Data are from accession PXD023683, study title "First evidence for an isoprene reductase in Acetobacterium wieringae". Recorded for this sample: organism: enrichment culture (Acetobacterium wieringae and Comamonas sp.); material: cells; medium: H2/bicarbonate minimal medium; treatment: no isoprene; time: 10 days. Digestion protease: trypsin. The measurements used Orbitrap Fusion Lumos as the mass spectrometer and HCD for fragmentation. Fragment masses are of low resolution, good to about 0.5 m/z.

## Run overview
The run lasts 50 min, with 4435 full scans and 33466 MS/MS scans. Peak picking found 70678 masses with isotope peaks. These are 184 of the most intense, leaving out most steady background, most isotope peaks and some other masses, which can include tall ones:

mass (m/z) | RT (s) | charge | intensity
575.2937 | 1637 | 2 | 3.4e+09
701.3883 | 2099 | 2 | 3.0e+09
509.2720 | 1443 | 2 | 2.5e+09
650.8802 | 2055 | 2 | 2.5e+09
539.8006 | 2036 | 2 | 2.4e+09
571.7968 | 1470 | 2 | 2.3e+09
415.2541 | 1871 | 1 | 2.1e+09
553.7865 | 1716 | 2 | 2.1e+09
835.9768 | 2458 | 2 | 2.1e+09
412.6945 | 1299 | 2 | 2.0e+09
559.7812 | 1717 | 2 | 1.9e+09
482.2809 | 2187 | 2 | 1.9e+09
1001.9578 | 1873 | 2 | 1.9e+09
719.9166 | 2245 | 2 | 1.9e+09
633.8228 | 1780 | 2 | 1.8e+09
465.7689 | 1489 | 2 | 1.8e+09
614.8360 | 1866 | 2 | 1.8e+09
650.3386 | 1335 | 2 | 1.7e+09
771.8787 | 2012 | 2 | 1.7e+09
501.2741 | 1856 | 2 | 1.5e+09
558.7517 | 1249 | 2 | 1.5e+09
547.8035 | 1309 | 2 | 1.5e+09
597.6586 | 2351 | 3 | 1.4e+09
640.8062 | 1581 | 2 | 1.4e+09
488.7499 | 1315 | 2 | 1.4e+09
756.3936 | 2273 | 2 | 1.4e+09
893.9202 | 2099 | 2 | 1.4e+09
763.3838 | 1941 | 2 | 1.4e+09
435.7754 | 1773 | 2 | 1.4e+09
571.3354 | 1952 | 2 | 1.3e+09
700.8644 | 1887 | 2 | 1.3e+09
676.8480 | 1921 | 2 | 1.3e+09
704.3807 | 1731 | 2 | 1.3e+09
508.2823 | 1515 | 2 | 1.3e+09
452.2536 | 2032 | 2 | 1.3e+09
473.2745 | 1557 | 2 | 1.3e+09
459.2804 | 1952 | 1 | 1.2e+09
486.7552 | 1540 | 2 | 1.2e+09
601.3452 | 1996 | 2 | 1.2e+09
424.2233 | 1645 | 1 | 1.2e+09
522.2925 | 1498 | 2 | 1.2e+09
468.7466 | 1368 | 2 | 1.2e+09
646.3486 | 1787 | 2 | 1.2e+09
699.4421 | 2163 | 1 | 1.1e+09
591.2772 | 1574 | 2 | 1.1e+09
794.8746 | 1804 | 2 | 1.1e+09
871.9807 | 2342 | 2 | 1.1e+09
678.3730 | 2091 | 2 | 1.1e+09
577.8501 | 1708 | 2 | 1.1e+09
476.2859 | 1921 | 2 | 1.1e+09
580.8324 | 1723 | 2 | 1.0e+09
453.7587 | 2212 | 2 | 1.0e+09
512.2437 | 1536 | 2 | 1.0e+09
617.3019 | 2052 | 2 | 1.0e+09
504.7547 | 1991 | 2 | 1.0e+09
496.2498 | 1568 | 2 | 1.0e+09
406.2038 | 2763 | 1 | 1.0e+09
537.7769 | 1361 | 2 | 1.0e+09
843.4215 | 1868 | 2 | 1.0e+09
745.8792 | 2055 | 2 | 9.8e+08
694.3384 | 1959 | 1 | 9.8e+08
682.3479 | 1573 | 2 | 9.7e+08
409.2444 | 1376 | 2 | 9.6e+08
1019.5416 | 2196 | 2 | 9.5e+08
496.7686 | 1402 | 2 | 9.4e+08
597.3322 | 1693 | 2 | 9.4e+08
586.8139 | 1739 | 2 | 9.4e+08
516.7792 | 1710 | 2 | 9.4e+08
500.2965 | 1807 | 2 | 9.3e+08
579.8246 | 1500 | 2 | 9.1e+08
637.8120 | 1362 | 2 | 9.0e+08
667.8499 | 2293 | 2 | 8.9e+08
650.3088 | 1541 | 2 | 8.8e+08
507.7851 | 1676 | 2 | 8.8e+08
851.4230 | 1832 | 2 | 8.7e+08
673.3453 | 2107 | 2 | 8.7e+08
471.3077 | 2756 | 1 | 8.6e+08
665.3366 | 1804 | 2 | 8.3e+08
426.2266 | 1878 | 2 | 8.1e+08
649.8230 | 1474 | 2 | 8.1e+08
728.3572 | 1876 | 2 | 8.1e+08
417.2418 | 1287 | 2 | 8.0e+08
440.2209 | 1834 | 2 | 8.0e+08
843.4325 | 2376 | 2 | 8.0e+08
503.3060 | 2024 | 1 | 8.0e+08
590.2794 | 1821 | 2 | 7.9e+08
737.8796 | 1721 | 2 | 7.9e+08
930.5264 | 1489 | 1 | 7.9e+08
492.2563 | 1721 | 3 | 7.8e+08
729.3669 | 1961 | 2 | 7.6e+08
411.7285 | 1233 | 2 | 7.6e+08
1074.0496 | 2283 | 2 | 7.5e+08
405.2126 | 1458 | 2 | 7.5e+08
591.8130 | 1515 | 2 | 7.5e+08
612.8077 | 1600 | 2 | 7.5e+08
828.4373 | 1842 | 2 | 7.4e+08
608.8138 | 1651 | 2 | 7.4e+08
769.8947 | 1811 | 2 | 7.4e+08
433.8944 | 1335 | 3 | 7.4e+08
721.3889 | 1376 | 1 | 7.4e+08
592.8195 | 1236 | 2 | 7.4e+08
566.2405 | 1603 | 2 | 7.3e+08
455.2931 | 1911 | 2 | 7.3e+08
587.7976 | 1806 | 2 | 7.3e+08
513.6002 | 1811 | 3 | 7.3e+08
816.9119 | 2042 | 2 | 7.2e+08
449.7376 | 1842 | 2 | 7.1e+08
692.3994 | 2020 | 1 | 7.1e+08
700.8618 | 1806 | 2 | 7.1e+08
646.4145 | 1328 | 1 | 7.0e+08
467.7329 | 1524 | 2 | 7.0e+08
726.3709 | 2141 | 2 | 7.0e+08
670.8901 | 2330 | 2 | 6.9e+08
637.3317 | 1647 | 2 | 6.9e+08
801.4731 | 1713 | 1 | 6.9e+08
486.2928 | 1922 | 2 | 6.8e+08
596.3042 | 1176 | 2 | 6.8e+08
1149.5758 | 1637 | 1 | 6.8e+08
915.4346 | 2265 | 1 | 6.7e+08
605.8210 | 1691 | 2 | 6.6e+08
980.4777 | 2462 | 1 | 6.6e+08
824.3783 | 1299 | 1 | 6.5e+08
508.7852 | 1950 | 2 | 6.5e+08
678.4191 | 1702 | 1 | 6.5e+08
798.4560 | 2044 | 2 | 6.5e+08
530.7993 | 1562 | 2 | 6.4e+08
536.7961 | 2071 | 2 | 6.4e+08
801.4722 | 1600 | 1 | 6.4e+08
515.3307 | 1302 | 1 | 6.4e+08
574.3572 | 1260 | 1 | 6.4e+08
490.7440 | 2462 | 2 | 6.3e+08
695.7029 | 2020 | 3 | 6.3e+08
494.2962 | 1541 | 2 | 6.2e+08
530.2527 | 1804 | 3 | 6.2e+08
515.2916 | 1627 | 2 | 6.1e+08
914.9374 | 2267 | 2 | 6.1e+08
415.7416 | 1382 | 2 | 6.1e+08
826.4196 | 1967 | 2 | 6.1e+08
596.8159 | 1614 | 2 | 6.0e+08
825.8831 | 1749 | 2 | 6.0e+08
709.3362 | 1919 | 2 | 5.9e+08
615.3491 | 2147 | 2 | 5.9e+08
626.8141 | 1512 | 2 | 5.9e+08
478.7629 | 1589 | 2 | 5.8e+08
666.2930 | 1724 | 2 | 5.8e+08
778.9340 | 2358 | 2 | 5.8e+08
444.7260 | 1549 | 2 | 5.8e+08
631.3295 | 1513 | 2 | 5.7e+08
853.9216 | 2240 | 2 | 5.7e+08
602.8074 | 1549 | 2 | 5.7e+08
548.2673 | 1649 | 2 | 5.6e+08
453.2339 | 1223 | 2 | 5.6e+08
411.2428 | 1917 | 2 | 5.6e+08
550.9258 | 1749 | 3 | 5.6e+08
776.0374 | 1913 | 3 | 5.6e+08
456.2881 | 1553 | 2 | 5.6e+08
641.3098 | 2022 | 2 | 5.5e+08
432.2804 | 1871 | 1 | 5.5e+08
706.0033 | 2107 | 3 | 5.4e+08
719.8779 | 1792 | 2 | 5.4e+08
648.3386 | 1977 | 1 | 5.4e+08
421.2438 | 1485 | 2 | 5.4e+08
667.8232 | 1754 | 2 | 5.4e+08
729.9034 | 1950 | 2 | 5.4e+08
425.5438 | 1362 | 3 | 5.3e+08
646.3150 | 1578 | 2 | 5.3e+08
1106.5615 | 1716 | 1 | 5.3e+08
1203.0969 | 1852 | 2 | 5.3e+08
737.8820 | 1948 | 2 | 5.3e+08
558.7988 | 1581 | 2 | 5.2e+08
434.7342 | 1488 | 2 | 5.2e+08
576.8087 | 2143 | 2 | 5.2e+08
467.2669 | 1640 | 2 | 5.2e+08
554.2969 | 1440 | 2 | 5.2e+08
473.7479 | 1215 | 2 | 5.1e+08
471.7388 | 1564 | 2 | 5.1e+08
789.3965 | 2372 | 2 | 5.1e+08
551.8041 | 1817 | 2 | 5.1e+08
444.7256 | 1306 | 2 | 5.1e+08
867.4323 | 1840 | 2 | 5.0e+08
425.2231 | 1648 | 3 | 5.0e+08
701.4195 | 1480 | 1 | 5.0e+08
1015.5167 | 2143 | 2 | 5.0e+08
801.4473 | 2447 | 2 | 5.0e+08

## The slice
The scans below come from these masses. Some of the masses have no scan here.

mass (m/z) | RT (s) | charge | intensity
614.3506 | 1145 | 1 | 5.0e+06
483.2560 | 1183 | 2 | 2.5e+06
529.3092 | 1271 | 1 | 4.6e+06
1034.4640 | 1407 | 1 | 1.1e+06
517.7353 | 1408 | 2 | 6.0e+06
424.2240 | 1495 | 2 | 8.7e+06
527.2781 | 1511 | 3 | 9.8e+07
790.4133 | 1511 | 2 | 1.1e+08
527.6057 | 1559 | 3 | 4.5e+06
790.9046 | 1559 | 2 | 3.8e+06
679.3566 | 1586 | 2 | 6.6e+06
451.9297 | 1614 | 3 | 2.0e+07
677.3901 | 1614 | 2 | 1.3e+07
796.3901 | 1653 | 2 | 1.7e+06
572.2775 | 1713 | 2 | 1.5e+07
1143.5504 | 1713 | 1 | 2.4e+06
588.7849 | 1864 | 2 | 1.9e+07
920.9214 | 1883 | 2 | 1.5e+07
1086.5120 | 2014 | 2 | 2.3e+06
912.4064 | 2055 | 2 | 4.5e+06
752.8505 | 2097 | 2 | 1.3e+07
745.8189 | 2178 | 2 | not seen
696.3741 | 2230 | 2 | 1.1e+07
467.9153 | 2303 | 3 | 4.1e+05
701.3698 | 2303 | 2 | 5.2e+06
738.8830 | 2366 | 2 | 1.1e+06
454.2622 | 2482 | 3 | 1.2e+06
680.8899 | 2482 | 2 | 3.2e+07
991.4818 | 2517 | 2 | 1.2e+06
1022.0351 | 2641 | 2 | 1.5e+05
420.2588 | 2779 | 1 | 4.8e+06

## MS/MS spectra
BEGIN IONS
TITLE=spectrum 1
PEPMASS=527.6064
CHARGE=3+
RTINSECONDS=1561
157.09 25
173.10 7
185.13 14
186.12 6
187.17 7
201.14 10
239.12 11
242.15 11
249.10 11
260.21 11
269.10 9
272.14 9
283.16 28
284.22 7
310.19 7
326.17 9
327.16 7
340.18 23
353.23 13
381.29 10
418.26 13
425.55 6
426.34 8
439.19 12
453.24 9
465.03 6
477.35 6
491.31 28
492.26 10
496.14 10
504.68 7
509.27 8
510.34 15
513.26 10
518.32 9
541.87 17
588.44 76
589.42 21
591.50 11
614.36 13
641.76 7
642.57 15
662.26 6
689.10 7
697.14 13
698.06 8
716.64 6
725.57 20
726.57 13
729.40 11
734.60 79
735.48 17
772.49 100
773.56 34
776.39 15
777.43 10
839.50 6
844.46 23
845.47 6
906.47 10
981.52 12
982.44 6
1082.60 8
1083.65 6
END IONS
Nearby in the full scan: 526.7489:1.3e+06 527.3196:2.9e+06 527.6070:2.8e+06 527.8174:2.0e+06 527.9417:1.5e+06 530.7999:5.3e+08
Candidate: IGQTVTHN[Deamidated]DTPQIR (prob. 98%)
Labelled peaks: 157.09: y1-H2O | 491.31: y8^2+ | 513.26: y4 | 541.87: y9^2+ | 591.50: y10^2+ | 614.36: y5 | 641.76: y11^2+ | 725.57: y13-H2O^2+ | 729.40: y6 | 734.60: y13^2+ | 844.46: y7 | 845.47: y7 M+1 | 981.52: y8 | 982.44: y8 M+1 | 1082.60: y9 | 1083.65: y9 M+1

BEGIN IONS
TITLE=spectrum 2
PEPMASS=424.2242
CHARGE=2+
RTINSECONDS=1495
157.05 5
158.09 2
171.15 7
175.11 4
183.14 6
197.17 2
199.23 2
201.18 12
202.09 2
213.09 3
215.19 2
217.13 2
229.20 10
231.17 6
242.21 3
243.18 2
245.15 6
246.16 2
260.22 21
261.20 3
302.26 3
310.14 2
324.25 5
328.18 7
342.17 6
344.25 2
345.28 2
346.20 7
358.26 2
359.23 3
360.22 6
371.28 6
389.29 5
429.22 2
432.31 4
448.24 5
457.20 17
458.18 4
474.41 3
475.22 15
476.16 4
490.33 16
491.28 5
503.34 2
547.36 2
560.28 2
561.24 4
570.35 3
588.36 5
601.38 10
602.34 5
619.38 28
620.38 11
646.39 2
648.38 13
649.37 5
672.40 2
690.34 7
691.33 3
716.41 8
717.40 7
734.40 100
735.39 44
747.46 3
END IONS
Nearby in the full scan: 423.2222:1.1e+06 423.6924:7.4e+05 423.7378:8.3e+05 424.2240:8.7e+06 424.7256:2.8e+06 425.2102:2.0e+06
Candidate: IDETELK (prob. 85%) / other (prob. 15%)
Labelled peaks: 201.18: a2 | 229.20: b2 | 242.21: y2-H2O | 260.22: y2 | 371.28: y3-H2O | 389.29: y3 | 490.33: y4 | 491.28: y4 M+1 | 570.35: b5-H2O | 588.36: b5 | 601.38: y5-H2O | 619.38: y5 | 620.38: y5 M+1 | 716.41: y6-H2O | 734.40: y6 | 735.39: y6 M+1

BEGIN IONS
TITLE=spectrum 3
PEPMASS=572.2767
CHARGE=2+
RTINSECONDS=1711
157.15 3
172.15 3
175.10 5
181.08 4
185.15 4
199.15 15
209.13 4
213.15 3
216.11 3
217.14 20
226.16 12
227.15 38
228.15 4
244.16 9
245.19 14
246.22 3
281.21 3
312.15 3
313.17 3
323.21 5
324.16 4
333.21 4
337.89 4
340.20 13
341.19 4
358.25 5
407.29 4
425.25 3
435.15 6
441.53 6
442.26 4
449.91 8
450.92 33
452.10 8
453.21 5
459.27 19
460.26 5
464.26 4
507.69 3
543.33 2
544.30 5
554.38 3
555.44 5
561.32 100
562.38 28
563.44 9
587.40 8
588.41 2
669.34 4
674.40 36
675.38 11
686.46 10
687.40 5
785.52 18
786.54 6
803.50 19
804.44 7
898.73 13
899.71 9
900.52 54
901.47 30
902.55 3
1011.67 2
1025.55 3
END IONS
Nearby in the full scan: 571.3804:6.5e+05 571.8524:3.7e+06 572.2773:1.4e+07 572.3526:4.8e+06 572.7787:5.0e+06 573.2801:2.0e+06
Candidate: ENPELPMGTR (prob. 99%)
Labelled peaks: 157.15: y1-H2O | 175.10: y1 | 216.11: a2 | 226.16: b2-H2O | 227.15: b2-NH3 | 244.16: b2 | 281.21: y5^2+ | 313.17: a3 | 323.21: b3-H2O | 333.21: y3 | 442.26: a4 | 450.92: y8^2+ | 464.26: y4 | 543.33: y5-H2O | 544.30: y5-NH3 | 561.32: y5 | 562.38: y5 M+1 | 674.40: y6 | 675.38: y6 M+1 | 785.52: y7-H2O | 786.54: y7-H2O M+1 | 803.50: y7 | 804.44: y7 M+1 | 900.52: y8 | 901.47: y8 M+1

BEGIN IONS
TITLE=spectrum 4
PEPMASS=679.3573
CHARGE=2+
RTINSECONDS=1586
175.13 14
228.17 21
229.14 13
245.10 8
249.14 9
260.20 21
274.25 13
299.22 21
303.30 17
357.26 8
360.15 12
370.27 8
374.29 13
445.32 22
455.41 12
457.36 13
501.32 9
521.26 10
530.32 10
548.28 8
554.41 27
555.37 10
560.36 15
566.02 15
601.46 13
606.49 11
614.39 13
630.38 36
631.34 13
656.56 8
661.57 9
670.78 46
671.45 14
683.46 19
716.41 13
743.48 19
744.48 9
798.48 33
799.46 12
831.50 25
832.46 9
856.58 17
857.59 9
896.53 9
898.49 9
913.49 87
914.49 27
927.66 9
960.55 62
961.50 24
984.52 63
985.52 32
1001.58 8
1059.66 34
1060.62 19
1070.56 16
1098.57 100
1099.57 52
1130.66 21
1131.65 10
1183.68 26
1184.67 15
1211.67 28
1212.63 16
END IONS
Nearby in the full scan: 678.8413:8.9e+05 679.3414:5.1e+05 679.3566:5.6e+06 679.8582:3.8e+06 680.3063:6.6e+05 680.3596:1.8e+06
Candidate: RGGIAVEDDANLK (prob. 99%)
Labelled peaks: 260.20: y2 | 357.26: y3-NH3 | 374.29: y3 | 445.32: y4 | 455.41: b5 | 554.41: b6 | 555.37: b6 M+1 | 560.36: y5 | 601.46: y12^2+ | 606.49: b12^2+ | 670.78: precursor-H2O^2+ | 683.46: b7 | 798.48: b8 | 799.46: b8 M+1 | 896.53: b9-NH3 | 913.49: b9 | 914.49: b9 M+1 | 984.52: b10 | 985.52: b10 M+1 | 1070.56: y10-NH3 or a11 | 1098.57: b11 | 1099.57: b11 M+1 | 1183.68: y12-H2O or a12 | 1211.67: b12 | 1212.63: b12 M+1

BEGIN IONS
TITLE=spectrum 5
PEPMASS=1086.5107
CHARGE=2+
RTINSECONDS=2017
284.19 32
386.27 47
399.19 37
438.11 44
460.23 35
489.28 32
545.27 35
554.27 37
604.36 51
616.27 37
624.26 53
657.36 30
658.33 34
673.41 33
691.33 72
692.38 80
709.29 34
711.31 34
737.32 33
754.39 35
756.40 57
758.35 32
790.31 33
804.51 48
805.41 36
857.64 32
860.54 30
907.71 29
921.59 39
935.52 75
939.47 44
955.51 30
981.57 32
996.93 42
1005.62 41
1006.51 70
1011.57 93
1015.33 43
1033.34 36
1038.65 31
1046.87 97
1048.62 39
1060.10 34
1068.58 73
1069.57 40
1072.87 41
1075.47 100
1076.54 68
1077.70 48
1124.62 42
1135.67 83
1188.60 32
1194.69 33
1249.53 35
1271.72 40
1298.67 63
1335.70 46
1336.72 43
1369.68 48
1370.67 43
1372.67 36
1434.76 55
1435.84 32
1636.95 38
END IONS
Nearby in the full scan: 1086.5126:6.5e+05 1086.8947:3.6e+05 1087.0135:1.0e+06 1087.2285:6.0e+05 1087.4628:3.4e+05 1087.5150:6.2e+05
Candidate: VAGTGSNDTAYSIMLSQEAEK (prob. 90%)
Labelled peaks: 386.27: b5 | 604.36: y5 | 691.33: y6 | 804.51: y7 | 935.52: y8 | 1048.62: y9 | 1124.62: b12 | 1135.67: y10 | 1298.67: y11 | 1369.68: y12 | 1370.67: y12 M+1

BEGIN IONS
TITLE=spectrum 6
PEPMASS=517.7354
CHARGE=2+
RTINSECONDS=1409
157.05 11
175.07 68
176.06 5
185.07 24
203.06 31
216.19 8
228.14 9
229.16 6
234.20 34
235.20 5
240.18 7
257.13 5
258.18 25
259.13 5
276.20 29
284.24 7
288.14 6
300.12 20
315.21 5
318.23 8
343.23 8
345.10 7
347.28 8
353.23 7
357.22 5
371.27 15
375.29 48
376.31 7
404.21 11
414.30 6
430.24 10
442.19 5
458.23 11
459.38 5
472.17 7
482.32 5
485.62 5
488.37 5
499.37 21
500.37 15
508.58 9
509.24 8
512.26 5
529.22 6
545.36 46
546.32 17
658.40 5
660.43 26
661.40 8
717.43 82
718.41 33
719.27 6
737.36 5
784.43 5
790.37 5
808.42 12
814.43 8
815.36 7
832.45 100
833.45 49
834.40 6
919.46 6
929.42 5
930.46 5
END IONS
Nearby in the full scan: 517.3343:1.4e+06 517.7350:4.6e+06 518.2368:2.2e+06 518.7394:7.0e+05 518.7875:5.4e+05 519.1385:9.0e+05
Candidate: DSDGDGIVEK (prob. 99%)
Labelled peaks: 175.07: a2 | 185.07: b2-H2O | 203.06: b2 | 258.18: y2-H2O | 276.20: y2 | 300.12: b3-H2O | 318.23: b3 | 375.29: y3 | 376.31: y3 M+1 | 472.17: b5-H2O | 488.37: y4 | 508.58: precursor-H2O^2+ | 529.22: b6-H2O | 545.36: y5 | 546.32: y5 M+1 | 660.43: y6 | 661.40: y6 M+1 | 717.43: y7 | 718.41: y7 M+1 | 814.43: y8-H2O | 832.45: y8 | 833.45: y8 M+1 | 919.46: y9

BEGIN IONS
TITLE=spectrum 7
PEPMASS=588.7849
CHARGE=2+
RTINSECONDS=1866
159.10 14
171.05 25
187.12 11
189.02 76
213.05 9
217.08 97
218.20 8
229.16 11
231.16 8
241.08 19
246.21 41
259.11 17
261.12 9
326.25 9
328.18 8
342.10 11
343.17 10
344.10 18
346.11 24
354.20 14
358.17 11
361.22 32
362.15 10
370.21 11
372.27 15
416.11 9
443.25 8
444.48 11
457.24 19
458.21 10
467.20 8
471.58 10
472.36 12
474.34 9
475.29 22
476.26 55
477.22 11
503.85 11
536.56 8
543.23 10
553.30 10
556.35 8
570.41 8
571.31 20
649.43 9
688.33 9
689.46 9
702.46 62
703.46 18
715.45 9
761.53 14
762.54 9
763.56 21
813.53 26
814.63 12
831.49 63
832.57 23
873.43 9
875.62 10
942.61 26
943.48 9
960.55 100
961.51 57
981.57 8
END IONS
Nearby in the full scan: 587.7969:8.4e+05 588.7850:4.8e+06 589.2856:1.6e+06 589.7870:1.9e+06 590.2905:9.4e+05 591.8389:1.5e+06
Candidate: SEEELLDDVK (prob. 99%)
Labelled peaks: 189.02: a2 | 217.08: b2 | 229.16: y2-NH3 | 246.21: y2 | 328.18: b3-H2O | 346.11: b3 | 361.22: y3 | 362.15: y3 M+1 | 457.24: b4-H2O | 475.29: b4 | 476.26: y4 | 477.22: y4 M+1 | 536.56: y9-H2O^2+ | 571.31: y5-H2O | 702.46: y6 | 703.46: y6 M+1 | 831.49: y7 | 832.57: y7 M+1 | 960.55: y8 | 961.51: y8 M+1

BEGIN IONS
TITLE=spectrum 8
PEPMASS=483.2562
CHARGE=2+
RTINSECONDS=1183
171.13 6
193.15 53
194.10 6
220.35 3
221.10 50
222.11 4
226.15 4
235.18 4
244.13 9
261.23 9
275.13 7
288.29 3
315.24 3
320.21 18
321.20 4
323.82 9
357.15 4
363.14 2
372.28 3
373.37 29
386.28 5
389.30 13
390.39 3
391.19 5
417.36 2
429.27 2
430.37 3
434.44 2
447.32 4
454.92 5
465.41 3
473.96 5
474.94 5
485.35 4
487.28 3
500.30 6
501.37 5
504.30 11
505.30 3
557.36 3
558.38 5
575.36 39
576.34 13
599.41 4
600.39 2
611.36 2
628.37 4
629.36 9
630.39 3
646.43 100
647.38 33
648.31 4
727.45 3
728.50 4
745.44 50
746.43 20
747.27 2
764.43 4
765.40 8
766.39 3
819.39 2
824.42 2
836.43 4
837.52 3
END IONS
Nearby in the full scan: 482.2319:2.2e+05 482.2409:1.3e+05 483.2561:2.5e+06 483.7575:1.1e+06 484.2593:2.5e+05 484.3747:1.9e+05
Candidate: GYVAADKNK (prob. 99%)
Labelled peaks: 193.15: a2 | 221.10: b2 | 244.13: y2-NH3 | 261.23: y2 | 320.21: b3 | 323.82: y6^2+ | 372.28: y3-NH3 | 373.37: y7^2+ or b4-H2O | 389.30: y3 | 390.39: y3 M+1 | 391.19: b4 | 487.28: y4-NH3 | 504.30: y4 | 505.30: y4 M+1 | 557.36: y5-H2O | 575.36: y5 | 576.34: y5 M+1 | 628.37: y6-H2O | 629.36: y6-NH3 | 630.39: y6-NH3 M+1 | 646.43: y6 | 647.38: y6 M+1 | 727.45: y7-H2O | 745.44: y7 | 746.43: y7 M+1 | 819.39: b8

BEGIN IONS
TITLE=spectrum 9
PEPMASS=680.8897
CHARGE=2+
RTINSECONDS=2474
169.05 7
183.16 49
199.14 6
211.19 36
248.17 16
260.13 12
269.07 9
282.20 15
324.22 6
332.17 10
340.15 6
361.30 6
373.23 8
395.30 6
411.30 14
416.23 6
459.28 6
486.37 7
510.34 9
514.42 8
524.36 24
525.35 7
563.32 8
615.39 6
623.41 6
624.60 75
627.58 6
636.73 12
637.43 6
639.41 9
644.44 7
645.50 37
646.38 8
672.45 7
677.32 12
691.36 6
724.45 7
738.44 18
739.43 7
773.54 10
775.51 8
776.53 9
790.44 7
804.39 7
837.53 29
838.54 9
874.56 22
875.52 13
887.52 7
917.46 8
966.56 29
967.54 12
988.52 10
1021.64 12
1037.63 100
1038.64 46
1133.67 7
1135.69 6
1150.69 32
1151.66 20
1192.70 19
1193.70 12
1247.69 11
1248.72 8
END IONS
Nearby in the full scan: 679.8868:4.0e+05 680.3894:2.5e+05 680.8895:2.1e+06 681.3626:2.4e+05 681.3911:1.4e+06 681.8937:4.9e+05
Candidate: IPIAEVVDYITK (prob. 99%)
Labelled peaks: 183.16: a2 | 211.19: b2 | 248.17: y2 | 324.22: b3 | 361.30: y3 | 395.30: b4 | 510.34: y9-H2O^2+ | 524.36: y4 or b5 | 615.39: y11-H2O^2+ | 623.41: b6 | 624.60: y11^2+ | 639.41: y5 | 738.44: y6 | 739.43: y6 M+1 | 837.53: y7 or b8 | 966.56: y8 | 967.54: y8 M+1 | 1037.63: y9 | 1038.64: y9 M+1 | 1133.67: y10-NH3 | 1150.69: y10 | 1151.66: y10 M+1 | 1247.69: y11 | 1248.72: y11 M+1

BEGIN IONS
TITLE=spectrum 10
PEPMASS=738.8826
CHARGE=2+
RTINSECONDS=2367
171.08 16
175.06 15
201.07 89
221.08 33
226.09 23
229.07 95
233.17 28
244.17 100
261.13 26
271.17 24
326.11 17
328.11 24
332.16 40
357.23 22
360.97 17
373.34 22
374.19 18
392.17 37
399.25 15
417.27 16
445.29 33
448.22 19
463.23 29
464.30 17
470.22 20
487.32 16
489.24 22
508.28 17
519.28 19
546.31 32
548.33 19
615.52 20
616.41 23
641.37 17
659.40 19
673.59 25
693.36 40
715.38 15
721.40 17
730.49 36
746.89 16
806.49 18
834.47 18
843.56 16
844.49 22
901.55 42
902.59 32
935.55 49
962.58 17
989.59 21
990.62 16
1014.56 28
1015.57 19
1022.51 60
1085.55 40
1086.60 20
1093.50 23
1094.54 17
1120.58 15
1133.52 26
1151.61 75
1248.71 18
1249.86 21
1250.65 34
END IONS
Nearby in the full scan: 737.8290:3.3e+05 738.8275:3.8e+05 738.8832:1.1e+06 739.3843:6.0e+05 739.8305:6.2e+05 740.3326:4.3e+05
Candidate: MPYALGLDQMIPK (prob. 99%)
Labelled peaks: 201.07: a2 | 226.09: y2-H2O | 229.07: b2 | 244.17: y2 | 357.23: y3 | 392.17: b3 | 463.23: b4 | 470.22: y4-H2O | 548.33: a5 | 616.41: y5 | 673.59: y12^2+ | 844.49: y7 | 901.55: y8 | 989.59: b9 | 990.62: b9 M+1 | 1014.56: y9 | 1015.57: y9 M+1 | 1085.55: y10 | 1086.60: y10 M+1 | 1120.58: b10 | 1248.71: y11

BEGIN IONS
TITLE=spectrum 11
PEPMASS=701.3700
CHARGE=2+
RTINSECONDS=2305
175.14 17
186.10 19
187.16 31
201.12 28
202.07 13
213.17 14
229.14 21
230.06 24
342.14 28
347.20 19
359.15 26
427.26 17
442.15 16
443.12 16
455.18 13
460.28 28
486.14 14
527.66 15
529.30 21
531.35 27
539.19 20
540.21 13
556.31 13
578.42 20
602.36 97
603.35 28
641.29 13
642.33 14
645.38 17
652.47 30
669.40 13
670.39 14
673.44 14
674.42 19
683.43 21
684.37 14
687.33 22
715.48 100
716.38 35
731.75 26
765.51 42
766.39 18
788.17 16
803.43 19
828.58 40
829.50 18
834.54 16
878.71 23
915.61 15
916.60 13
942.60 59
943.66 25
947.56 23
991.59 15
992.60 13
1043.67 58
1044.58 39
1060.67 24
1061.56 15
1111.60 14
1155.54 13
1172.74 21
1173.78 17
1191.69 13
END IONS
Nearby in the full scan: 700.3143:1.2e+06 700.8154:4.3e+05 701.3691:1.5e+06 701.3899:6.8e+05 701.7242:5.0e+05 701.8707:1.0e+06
Candidate: NDETNLIAAITAR (prob. 99%)
Labelled peaks: 175.14: y1 | 213.17: b2-NH3 | 229.14: y2-NH3 | 230.06: b2 | 342.14: b3-NH3 | 347.20: y3 | 359.15: b3 | 442.15: b4-H2O | 460.28: y4 or b4 | 531.35: y5 | 556.31: b5-H2O | 602.36: y6 | 603.35: y6 M+1 | 669.40: b6-H2O | 670.39: b6-NH3 | 687.33: b6 | 715.48: y7 | 716.38: y7 M+1 | 828.58: y8 | 829.50: y8 M+1 | 942.60: y9 | 943.66: y9 M+1 | 1043.67: y10 | 1044.58: y10 M+1 | 1172.74: y11 | 1173.78: y11 M+1

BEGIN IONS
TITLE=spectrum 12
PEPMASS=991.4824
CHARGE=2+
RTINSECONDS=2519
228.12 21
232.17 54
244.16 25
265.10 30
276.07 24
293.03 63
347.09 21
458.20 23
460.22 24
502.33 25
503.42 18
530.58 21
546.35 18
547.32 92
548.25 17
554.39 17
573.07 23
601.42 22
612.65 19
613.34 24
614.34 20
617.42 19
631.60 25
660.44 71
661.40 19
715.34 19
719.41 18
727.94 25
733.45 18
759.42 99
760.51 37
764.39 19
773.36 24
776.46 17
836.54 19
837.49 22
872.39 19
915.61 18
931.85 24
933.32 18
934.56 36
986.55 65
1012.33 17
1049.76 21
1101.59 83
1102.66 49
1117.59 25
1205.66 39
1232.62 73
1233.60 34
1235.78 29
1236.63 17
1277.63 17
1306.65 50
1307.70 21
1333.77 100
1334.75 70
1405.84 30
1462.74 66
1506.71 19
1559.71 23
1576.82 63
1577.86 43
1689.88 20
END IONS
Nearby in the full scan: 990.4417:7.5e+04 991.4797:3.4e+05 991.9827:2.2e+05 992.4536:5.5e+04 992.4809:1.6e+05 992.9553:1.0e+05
Candidate: EYLNETMDNIVLSLDGR (prob. 99%)
Labelled peaks: 232.17: y2 | 265.10: a2 | 276.07: b2-NH3 | 293.03: b2 | 347.09: y3 | 460.22: y4 | 502.33: b4-H2O | 547.32: y5 | 548.25: y5 M+1 | 660.44: y6 | 661.40: y6 M+1 | 733.45: b6-NH3 | 759.42: y7 | 760.51: y7 M+1 | 836.54: y15-H2O^2+ | 872.39: y8 | 986.55: y9 | 1101.59: y10 | 1102.66: y10 M+1 | 1232.62: y11 | 1233.60: y11 M+1 | 1333.77: y12 | 1334.75: y12 M+1 | 1462.74: y13 | 1559.71: y14-NH3 | 1576.82: y14 | 1577.86: y14 M+1 | 1689.88: y15

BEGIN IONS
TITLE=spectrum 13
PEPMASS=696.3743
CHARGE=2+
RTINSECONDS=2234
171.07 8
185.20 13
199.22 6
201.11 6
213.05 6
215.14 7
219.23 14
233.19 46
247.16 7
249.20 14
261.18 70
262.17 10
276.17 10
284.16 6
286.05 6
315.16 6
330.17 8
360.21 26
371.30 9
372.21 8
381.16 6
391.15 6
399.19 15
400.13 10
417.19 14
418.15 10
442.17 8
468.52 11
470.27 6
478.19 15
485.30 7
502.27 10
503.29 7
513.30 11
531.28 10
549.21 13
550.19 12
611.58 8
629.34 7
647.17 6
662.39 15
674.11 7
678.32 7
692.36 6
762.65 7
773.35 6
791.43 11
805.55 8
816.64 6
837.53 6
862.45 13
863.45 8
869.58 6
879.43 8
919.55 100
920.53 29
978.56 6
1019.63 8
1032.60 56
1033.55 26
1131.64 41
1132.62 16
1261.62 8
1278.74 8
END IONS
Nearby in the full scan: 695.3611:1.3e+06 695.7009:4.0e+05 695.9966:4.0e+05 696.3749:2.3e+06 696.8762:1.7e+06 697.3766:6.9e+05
Candidate: IFVLGAELASDEK (prob. 99%)
Labelled peaks: 233.19: a2 | 261.18: b2 | 276.17: y2 | 360.21: b3 | 391.15: y3 | 478.19: y4 | 513.30: b5-NH3 | 531.28: y5-H2O | 549.21: y5 | 662.39: y6 | 773.35: y7-H2O | 791.43: y7 | 862.45: y8 | 863.45: y8 M+1 | 919.55: y9 | 920.53: y9 M+1 | 1032.60: y10 | 1033.55: y10 M+1 | 1131.64: y11 | 1132.62: y11 M+1 | 1261.62: y12-NH3 | 1278.74: y12

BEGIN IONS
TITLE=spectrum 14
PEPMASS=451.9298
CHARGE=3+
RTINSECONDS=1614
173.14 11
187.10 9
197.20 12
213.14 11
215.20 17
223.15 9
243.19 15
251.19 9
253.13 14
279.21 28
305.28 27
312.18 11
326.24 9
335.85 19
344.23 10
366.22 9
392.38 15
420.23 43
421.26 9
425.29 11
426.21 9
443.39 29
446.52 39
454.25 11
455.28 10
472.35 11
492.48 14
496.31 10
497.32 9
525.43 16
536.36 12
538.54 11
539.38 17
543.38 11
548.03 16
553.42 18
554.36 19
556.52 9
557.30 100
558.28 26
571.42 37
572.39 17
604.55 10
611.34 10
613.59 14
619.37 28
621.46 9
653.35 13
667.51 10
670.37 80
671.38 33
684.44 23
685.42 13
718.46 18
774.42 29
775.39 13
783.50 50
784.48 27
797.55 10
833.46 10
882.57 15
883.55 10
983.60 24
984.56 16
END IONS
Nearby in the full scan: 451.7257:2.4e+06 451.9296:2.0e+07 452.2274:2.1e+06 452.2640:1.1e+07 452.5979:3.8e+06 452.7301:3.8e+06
Candidate: KLETVILHDGTK (prob. 99%)
Labelled peaks: 279.21: y5^2+ | 305.28: y3 | 335.85: y6^2+ | 392.38: y7^2+ | 420.23: y4 | 421.26: y4 M+1 | 472.35: b4 | 492.48: y9^2+ | 525.43: b9^2+ | 543.38: a5 | 557.30: y5 | 558.28: y5 M+1 | 571.42: b5 | 572.39: b5 M+1 | 604.55: b11^2+ or y11-H2O^2+ | 613.59: y11^2+ | 670.37: y6 | 671.38: y6 M+1 | 684.44: b6 | 685.42: b6 M+1 | 783.50: y7 | 784.48: y7 M+1 | 797.55: b7 | 882.57: y8 | 883.55: y8 M+1 | 983.60: y9 | 984.56: y9 M+1

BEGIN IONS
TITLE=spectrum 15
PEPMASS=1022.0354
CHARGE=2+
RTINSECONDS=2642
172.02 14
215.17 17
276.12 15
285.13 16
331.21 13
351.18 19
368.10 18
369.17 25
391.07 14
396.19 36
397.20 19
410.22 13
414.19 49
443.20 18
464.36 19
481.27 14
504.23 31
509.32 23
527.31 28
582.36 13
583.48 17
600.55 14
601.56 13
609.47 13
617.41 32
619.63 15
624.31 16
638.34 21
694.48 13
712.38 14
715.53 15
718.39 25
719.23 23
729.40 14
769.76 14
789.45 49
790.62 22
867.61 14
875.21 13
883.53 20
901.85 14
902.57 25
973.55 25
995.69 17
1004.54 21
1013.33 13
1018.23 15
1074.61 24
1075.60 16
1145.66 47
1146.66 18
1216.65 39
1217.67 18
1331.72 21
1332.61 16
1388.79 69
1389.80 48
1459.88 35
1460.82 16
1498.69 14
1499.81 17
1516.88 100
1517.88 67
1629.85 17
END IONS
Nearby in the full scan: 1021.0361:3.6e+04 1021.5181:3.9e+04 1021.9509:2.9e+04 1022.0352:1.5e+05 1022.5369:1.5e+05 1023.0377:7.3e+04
Candidate: EIGNIGAGN[Deamidated]AATALATILDEK (prob. 95%)
Labelled peaks: 215.17: a2 | 276.12: y2 | 391.07: y3 | 396.19: b4-H2O | 414.19: b4 | 504.23: y4 | 509.32: b5-H2O | 527.31: b5 | 617.41: y5 | 638.34: b7-NH3 | 712.38: b8 | 718.39: y6 | 789.45: y7 | 790.62: y7 M+1 | 902.57: y8 | 973.55: y9 | 1013.33: precursor-H2O^2+ | 1074.61: y10 | 1075.60: y10 M+1 | 1145.66: y11 | 1146.66: y11 M+1 | 1216.65: y12 | 1217.67: y12 M+1 | 1331.72: y13 | 1332.61: y13 M+1 | 1388.79: y14 | 1389.80: y14 M+1 | 1459.88: y15 | 1460.82: y15 M+1 | 1499.81: y16-NH3 | 1516.88: y16 | 1517.88: y16 M+1 | 1629.85: y17

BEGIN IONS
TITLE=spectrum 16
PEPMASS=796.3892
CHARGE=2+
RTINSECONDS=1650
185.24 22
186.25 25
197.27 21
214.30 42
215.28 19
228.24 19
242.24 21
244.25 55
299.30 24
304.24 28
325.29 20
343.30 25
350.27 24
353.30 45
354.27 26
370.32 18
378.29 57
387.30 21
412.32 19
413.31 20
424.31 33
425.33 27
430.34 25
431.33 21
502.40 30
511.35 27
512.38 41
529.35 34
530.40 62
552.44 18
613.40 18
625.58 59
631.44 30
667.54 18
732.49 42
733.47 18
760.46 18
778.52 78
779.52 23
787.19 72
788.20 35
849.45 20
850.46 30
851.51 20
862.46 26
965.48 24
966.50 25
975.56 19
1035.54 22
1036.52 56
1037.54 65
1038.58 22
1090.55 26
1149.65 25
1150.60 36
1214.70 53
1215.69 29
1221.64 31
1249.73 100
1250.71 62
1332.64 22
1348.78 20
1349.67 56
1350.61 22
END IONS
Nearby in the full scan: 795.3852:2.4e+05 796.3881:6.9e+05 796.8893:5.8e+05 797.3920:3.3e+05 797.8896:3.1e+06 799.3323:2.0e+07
Candidate: [Gln->pyro-Glu]-QEHPNTTAIDNQIK (prob. 90%)
Labelled peaks: 242.24: y2-H2O | 350.27: a3 | 370.32: y3-H2O | 378.29: b3 | 502.40: y4 | 787.19: precursor-H2O^2+ | 862.46: b8 | 975.56: b9 | 1090.55: b10 | 1214.70: y11 | 1215.69: y11 M+1 | 1332.64: b12

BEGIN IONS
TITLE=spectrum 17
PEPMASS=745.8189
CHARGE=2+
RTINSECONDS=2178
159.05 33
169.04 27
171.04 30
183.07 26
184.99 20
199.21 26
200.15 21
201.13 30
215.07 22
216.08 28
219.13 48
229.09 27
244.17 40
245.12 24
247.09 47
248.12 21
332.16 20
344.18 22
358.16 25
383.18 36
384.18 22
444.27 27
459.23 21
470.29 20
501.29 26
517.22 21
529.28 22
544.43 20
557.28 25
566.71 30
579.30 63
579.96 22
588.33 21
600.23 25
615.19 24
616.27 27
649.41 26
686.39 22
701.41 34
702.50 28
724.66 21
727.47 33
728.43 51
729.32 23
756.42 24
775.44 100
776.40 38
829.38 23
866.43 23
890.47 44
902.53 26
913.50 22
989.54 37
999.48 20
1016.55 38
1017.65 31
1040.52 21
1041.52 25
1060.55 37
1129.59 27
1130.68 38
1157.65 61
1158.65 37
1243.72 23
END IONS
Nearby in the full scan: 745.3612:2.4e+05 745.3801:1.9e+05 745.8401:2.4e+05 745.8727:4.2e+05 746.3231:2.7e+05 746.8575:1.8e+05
Candidate: unidentified

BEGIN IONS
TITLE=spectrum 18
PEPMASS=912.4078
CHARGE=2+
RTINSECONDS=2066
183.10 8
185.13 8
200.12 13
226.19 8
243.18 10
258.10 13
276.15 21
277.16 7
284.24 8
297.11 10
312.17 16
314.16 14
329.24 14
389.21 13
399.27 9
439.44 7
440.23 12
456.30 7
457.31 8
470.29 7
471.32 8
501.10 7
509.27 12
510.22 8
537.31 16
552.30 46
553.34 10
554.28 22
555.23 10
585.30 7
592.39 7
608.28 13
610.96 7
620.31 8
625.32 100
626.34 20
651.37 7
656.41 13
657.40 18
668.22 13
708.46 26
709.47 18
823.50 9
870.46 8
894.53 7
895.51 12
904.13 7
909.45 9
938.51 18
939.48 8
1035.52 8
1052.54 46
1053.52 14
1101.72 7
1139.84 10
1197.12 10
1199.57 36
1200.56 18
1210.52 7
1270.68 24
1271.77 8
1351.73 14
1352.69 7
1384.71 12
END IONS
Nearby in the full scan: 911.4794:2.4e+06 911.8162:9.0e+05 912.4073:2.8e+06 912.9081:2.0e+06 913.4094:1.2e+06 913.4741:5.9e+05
Candidate: [Gln->pyro-Glu]-QEAQNAFNDDGVYLEK (prob. 99%)
Labelled peaks: 258.10: y2-H2O | 276.15: y2 | 284.24: a3 | 312.17: b3 | 389.21: y3 | 440.23: b4 | 537.31: b5-NH3 | 552.30: y4 | 553.34: y4 M+1 | 554.28: b5 | 555.23: b5 M+1 | 608.28: b6-NH3 | 625.32: b6 | 626.34: b6 M+1 | 651.37: y5 | 708.46: y6 | 823.50: y7 | 938.51: y8 | 939.48: y8 M+1 | 1035.52: y9-NH3 | 1052.54: y9 | 1053.52: y9 M+1 | 1199.57: y10 | 1200.56: y10 M+1 | 1270.68: y11 | 1271.77: y11 M+1 | 1384.71: y12

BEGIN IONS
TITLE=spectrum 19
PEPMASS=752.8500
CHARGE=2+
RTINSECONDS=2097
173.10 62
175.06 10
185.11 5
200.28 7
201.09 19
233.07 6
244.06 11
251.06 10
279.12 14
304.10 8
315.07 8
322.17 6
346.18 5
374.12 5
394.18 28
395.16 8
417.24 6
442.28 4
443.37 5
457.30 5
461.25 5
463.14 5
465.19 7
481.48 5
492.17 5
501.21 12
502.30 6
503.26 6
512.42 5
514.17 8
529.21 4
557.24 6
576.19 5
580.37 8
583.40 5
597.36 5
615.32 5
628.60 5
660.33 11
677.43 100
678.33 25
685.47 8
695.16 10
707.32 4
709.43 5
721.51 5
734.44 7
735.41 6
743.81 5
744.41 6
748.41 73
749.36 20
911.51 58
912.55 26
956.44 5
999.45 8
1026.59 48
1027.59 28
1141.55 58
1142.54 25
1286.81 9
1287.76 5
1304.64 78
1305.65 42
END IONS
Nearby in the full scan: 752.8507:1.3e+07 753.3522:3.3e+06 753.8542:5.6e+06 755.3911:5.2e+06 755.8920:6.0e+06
Candidate: SIYDDYAPYIER (prob. 99%)
Labelled peaks: 173.10: a2 | 175.06: y1 | 201.09: b2 | 304.10: y2 | 346.18: b3-H2O | 417.24: y3 | 461.25: b4-H2O | 576.19: b5-H2O | 580.37: y4 | 660.33: y5-NH3 | 677.43: y5 | 678.33: y5 M+1 | 709.43: y11^2+ | 748.41: y6 | 749.36: y6 M+1 | 911.51: y7 | 912.55: y7 M+1 | 1026.59: y8 | 1027.59: y8 M+1 | 1141.55: y9 | 1142.54: y9 M+1 | 1304.64: y10 | 1305.65: y10 M+1

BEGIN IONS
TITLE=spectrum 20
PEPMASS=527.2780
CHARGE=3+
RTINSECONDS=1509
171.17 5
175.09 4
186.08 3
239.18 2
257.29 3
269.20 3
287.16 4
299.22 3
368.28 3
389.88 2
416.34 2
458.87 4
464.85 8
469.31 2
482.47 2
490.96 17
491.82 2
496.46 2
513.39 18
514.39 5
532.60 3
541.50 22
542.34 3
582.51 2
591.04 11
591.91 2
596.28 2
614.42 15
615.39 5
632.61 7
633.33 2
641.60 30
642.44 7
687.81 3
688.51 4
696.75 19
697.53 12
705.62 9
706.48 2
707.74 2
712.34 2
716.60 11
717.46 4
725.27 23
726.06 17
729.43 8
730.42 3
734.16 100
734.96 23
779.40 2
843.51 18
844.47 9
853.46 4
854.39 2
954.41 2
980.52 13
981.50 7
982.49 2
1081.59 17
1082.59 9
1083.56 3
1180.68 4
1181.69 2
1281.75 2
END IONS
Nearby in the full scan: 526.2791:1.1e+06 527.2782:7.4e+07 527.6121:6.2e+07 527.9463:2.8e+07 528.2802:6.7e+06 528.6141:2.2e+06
Compared with scan 1, the neutral mass is about 0.99 Da lighter. The peaks in common include scan 1's y4, y5, y6, y8^2+, y9^2+, y10^2+, y11^2+ and y13^2+.
Candidate: IGQTVTHNDTPQIR (prob. 99%)
Labelled peaks: 171.17: b2 | 175.09: y1 | 257.29: y4^2+ | 299.22: b3 | 416.34: y3 | 490.96: y8^2+ | 513.39: y4 | 514.39: y4 M+1 | 541.50: y9^2+ | 591.04: y10^2+ | 614.42: y5 | 615.39: y5 M+1 | 641.60: y11^2+ | 705.62: y12^2+ | 729.43: y6 | 730.42: y6 M+1 | 734.16: y13^2+ | 843.51: y7 | 844.47: y7 M+1 | 980.52: y8 | 981.50: y8 M+1 | 1081.59: y9 | 1082.59: y9 M+1 | 1180.68: y10 | 1181.69: y10 M+1 | 1281.75: y11

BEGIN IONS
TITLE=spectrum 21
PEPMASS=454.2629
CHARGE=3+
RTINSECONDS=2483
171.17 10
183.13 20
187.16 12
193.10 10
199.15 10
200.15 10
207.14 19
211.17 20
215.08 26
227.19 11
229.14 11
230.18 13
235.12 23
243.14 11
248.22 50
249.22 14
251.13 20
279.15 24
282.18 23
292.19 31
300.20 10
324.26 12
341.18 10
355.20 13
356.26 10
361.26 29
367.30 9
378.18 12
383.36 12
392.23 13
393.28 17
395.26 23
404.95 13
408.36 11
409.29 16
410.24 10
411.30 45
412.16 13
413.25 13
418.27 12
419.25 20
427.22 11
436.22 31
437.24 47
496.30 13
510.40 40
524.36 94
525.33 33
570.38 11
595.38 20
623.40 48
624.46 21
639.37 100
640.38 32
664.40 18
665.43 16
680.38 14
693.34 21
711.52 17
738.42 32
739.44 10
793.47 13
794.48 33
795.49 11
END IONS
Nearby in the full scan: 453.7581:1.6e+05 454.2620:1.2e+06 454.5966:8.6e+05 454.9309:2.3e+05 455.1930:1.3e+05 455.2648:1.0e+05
Same neutral mass as scan 9, at another charge and at about the same time. Shared peaks include scan 9's b2, b3, b4, b6, y2, y3, y5 and y6.
Candidate: IPIAEVVDYITK (prob. 99%)
Labelled peaks: 183.13: a2 | 211.17: b2 | 230.18: y2-H2O | 248.22: y2 | 324.26: b3 | 361.26: y3 | 367.30: a4 | 395.26: b4 | 419.25: y7^2+ or b8^2+ | 496.30: a5 | 524.36: y4 or b5 | 623.40: b6 | 639.37: y5 | 640.38: y5 M+1 | 738.42: y6 | 739.44: y6 M+1

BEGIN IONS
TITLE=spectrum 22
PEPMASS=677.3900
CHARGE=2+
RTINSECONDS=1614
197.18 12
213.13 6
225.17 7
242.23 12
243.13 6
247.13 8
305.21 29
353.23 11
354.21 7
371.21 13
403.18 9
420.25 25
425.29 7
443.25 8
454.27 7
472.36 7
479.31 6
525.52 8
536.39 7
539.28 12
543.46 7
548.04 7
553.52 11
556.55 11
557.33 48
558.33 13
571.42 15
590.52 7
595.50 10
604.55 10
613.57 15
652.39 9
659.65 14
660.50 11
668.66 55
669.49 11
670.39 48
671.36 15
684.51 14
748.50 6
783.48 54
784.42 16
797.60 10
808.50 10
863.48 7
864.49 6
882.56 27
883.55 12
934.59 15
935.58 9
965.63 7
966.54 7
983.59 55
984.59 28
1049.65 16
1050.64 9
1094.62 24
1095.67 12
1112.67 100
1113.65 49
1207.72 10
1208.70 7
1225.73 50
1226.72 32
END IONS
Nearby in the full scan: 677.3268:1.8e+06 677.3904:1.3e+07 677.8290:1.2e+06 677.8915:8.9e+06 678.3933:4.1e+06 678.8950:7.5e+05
The same neutral mass as scan 14, at another charge and at about the same time. The peaks in common include that scan's y3, y4, y5, y6, y7, y8, y9 and y11^2+.
Candidate: KLETVILHDGTK (prob. 99%)
Labelled peaks: 225.17: b2-NH3 | 242.23: b2 | 305.21: y3 | 353.23: b3-H2O | 371.21: b3 | 403.18: y4-NH3 | 420.25: y4 | 454.27: b4-H2O | 472.36: b4 | 525.52: b9^2+ | 539.28: y5-H2O | 543.46: a5 | 557.33: y5 | 558.33: y5 M+1 | 571.42: b5 | 604.55: b11^2+ or y11-H2O^2+ | 613.57: y11^2+ | 652.39: y6-H2O | 668.66: precursor-H2O^2+ | 670.39: y6 | 671.36: y6 M+1 | 684.51: b6 | 783.48: y7 | 784.42: y7 M+1 | 797.60: b7 | 882.56: y8 | 883.55: y8 M+1 | 934.59: b8 | 935.58: b8 M+1 | 965.63: y9-H2O | 966.54: y9-NH3 | 983.59: y9 | 984.59: y9 M+1 | 1049.65: b9 | 1050.64: b9 M+1 | 1094.62: y10-H2O | 1095.67: y10-H2O M+1 | 1112.67: y10 | 1113.65: y10 M+1 | 1207.72: b11 | 1225.73: y11 | 1226.72: y11 M+1

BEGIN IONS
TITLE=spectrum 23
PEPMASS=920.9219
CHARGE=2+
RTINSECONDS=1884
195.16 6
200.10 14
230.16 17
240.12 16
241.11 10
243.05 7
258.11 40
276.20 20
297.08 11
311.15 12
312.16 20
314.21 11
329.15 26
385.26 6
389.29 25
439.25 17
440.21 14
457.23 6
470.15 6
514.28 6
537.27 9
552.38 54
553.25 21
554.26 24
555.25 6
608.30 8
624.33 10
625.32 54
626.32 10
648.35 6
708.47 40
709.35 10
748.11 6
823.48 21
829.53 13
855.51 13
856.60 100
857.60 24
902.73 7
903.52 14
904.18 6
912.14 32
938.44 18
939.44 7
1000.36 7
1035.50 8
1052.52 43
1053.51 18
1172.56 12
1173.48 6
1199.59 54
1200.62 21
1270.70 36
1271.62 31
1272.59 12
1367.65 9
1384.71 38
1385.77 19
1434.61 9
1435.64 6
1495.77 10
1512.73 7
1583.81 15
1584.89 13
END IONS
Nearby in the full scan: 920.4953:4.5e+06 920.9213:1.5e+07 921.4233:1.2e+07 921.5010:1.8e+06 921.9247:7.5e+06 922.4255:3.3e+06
Compared with scan 18, this peptide measures about 17.03 Da heavier. The peaks in common include that scan's y4, y6, y7, y8, y9, y10, y11 and y12. Shifted by that mass: that scan's b3 to 329.15, b4 to 457.23.
Candidate: QEAQNAFNDDGVYLEK (prob. 99%)
Labelled peaks: 230.16: a2 | 240.12: b2-H2O | 258.11: b2 | 276.20: y2 | 311.15: b3-H2O | 312.16: b3-NH3 | 329.15: b3 | 389.29: y3 | 439.25: b4-H2O | 457.23: b4 | 552.38: y4 | 554.26: b5-NH3 | 555.25: b5-NH3 M+1 | 624.33: b6-H2O | 625.32: b6-NH3 | 626.32: b6-NH3 M+1 | 708.47: y6 | 709.35: y6 M+1 | 748.11: y13-H2O^2+ | 823.48: y7 | 903.52: b8 | 912.14: precursor-H2O^2+ | 938.44: y8 | 939.44: y8 M+1 | 1000.36: b9-H2O | 1035.50: y9-NH3 | 1052.52: y9 | 1053.51: y9 M+1 | 1172.56: b11-H2O | 1199.59: y10 | 1200.62: y10 M+1 | 1270.70: y11 | 1271.62: y11 M+1 | 1367.65: y12-NH3 | 1384.71: y12 | 1385.77: y12 M+1 | 1434.61: b13-H2O | 1495.77: y13-NH3 | 1512.73: y13 | 1583.81: y14 | 1584.89: y14 M+1

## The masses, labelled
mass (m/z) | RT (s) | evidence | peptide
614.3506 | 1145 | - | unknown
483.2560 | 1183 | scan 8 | GYVAADKNK
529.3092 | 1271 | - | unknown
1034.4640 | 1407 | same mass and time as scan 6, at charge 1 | DSDGDGIVEK
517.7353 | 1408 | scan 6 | DSDGDGIVEK
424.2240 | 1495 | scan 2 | IDETELK
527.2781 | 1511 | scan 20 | IGQTVTHNDTPQIR
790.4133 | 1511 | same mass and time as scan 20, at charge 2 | IGQTVTHNDTPQIR
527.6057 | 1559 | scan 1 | IGQTVTHN[Deamidated]DTPQIR
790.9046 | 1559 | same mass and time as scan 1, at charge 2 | IGQTVTHN[Deamidated]DTPQIR
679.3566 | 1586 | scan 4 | RGGIAVEDDANLK
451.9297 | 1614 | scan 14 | KLETVILHDGTK
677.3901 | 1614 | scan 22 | KLETVILHDGTK
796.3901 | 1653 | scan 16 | [Gln->pyro-Glu]-QEHPNTTAIDNQIK
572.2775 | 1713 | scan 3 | ENPELPMGTR
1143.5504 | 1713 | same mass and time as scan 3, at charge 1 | ENPELPMGTR
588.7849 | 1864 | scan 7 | SEEELLDDVK
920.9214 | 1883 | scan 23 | QEAQNAFNDDGVYLEK
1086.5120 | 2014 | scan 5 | VAGTGSNDTAYSIMLSQEAEK
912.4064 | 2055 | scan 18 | [Gln->pyro-Glu]-QEAQNAFNDDGVYLEK
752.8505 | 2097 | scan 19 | SIYDDYAPYIER
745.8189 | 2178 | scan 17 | unknown
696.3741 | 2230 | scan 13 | IFVLGAELASDEK
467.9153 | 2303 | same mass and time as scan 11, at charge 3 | NDETNLIAAITAR
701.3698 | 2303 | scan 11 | NDETNLIAAITAR
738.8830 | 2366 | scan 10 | MPYALGLDQMIPK
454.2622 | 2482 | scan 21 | IPIAEVVDYITK
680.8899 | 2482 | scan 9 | IPIAEVVDYITK
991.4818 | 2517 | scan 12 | EYLNETMDNIVLSLDGR
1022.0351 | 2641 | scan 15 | EIGNIGAGN[Deamidated]AATALATILDEK
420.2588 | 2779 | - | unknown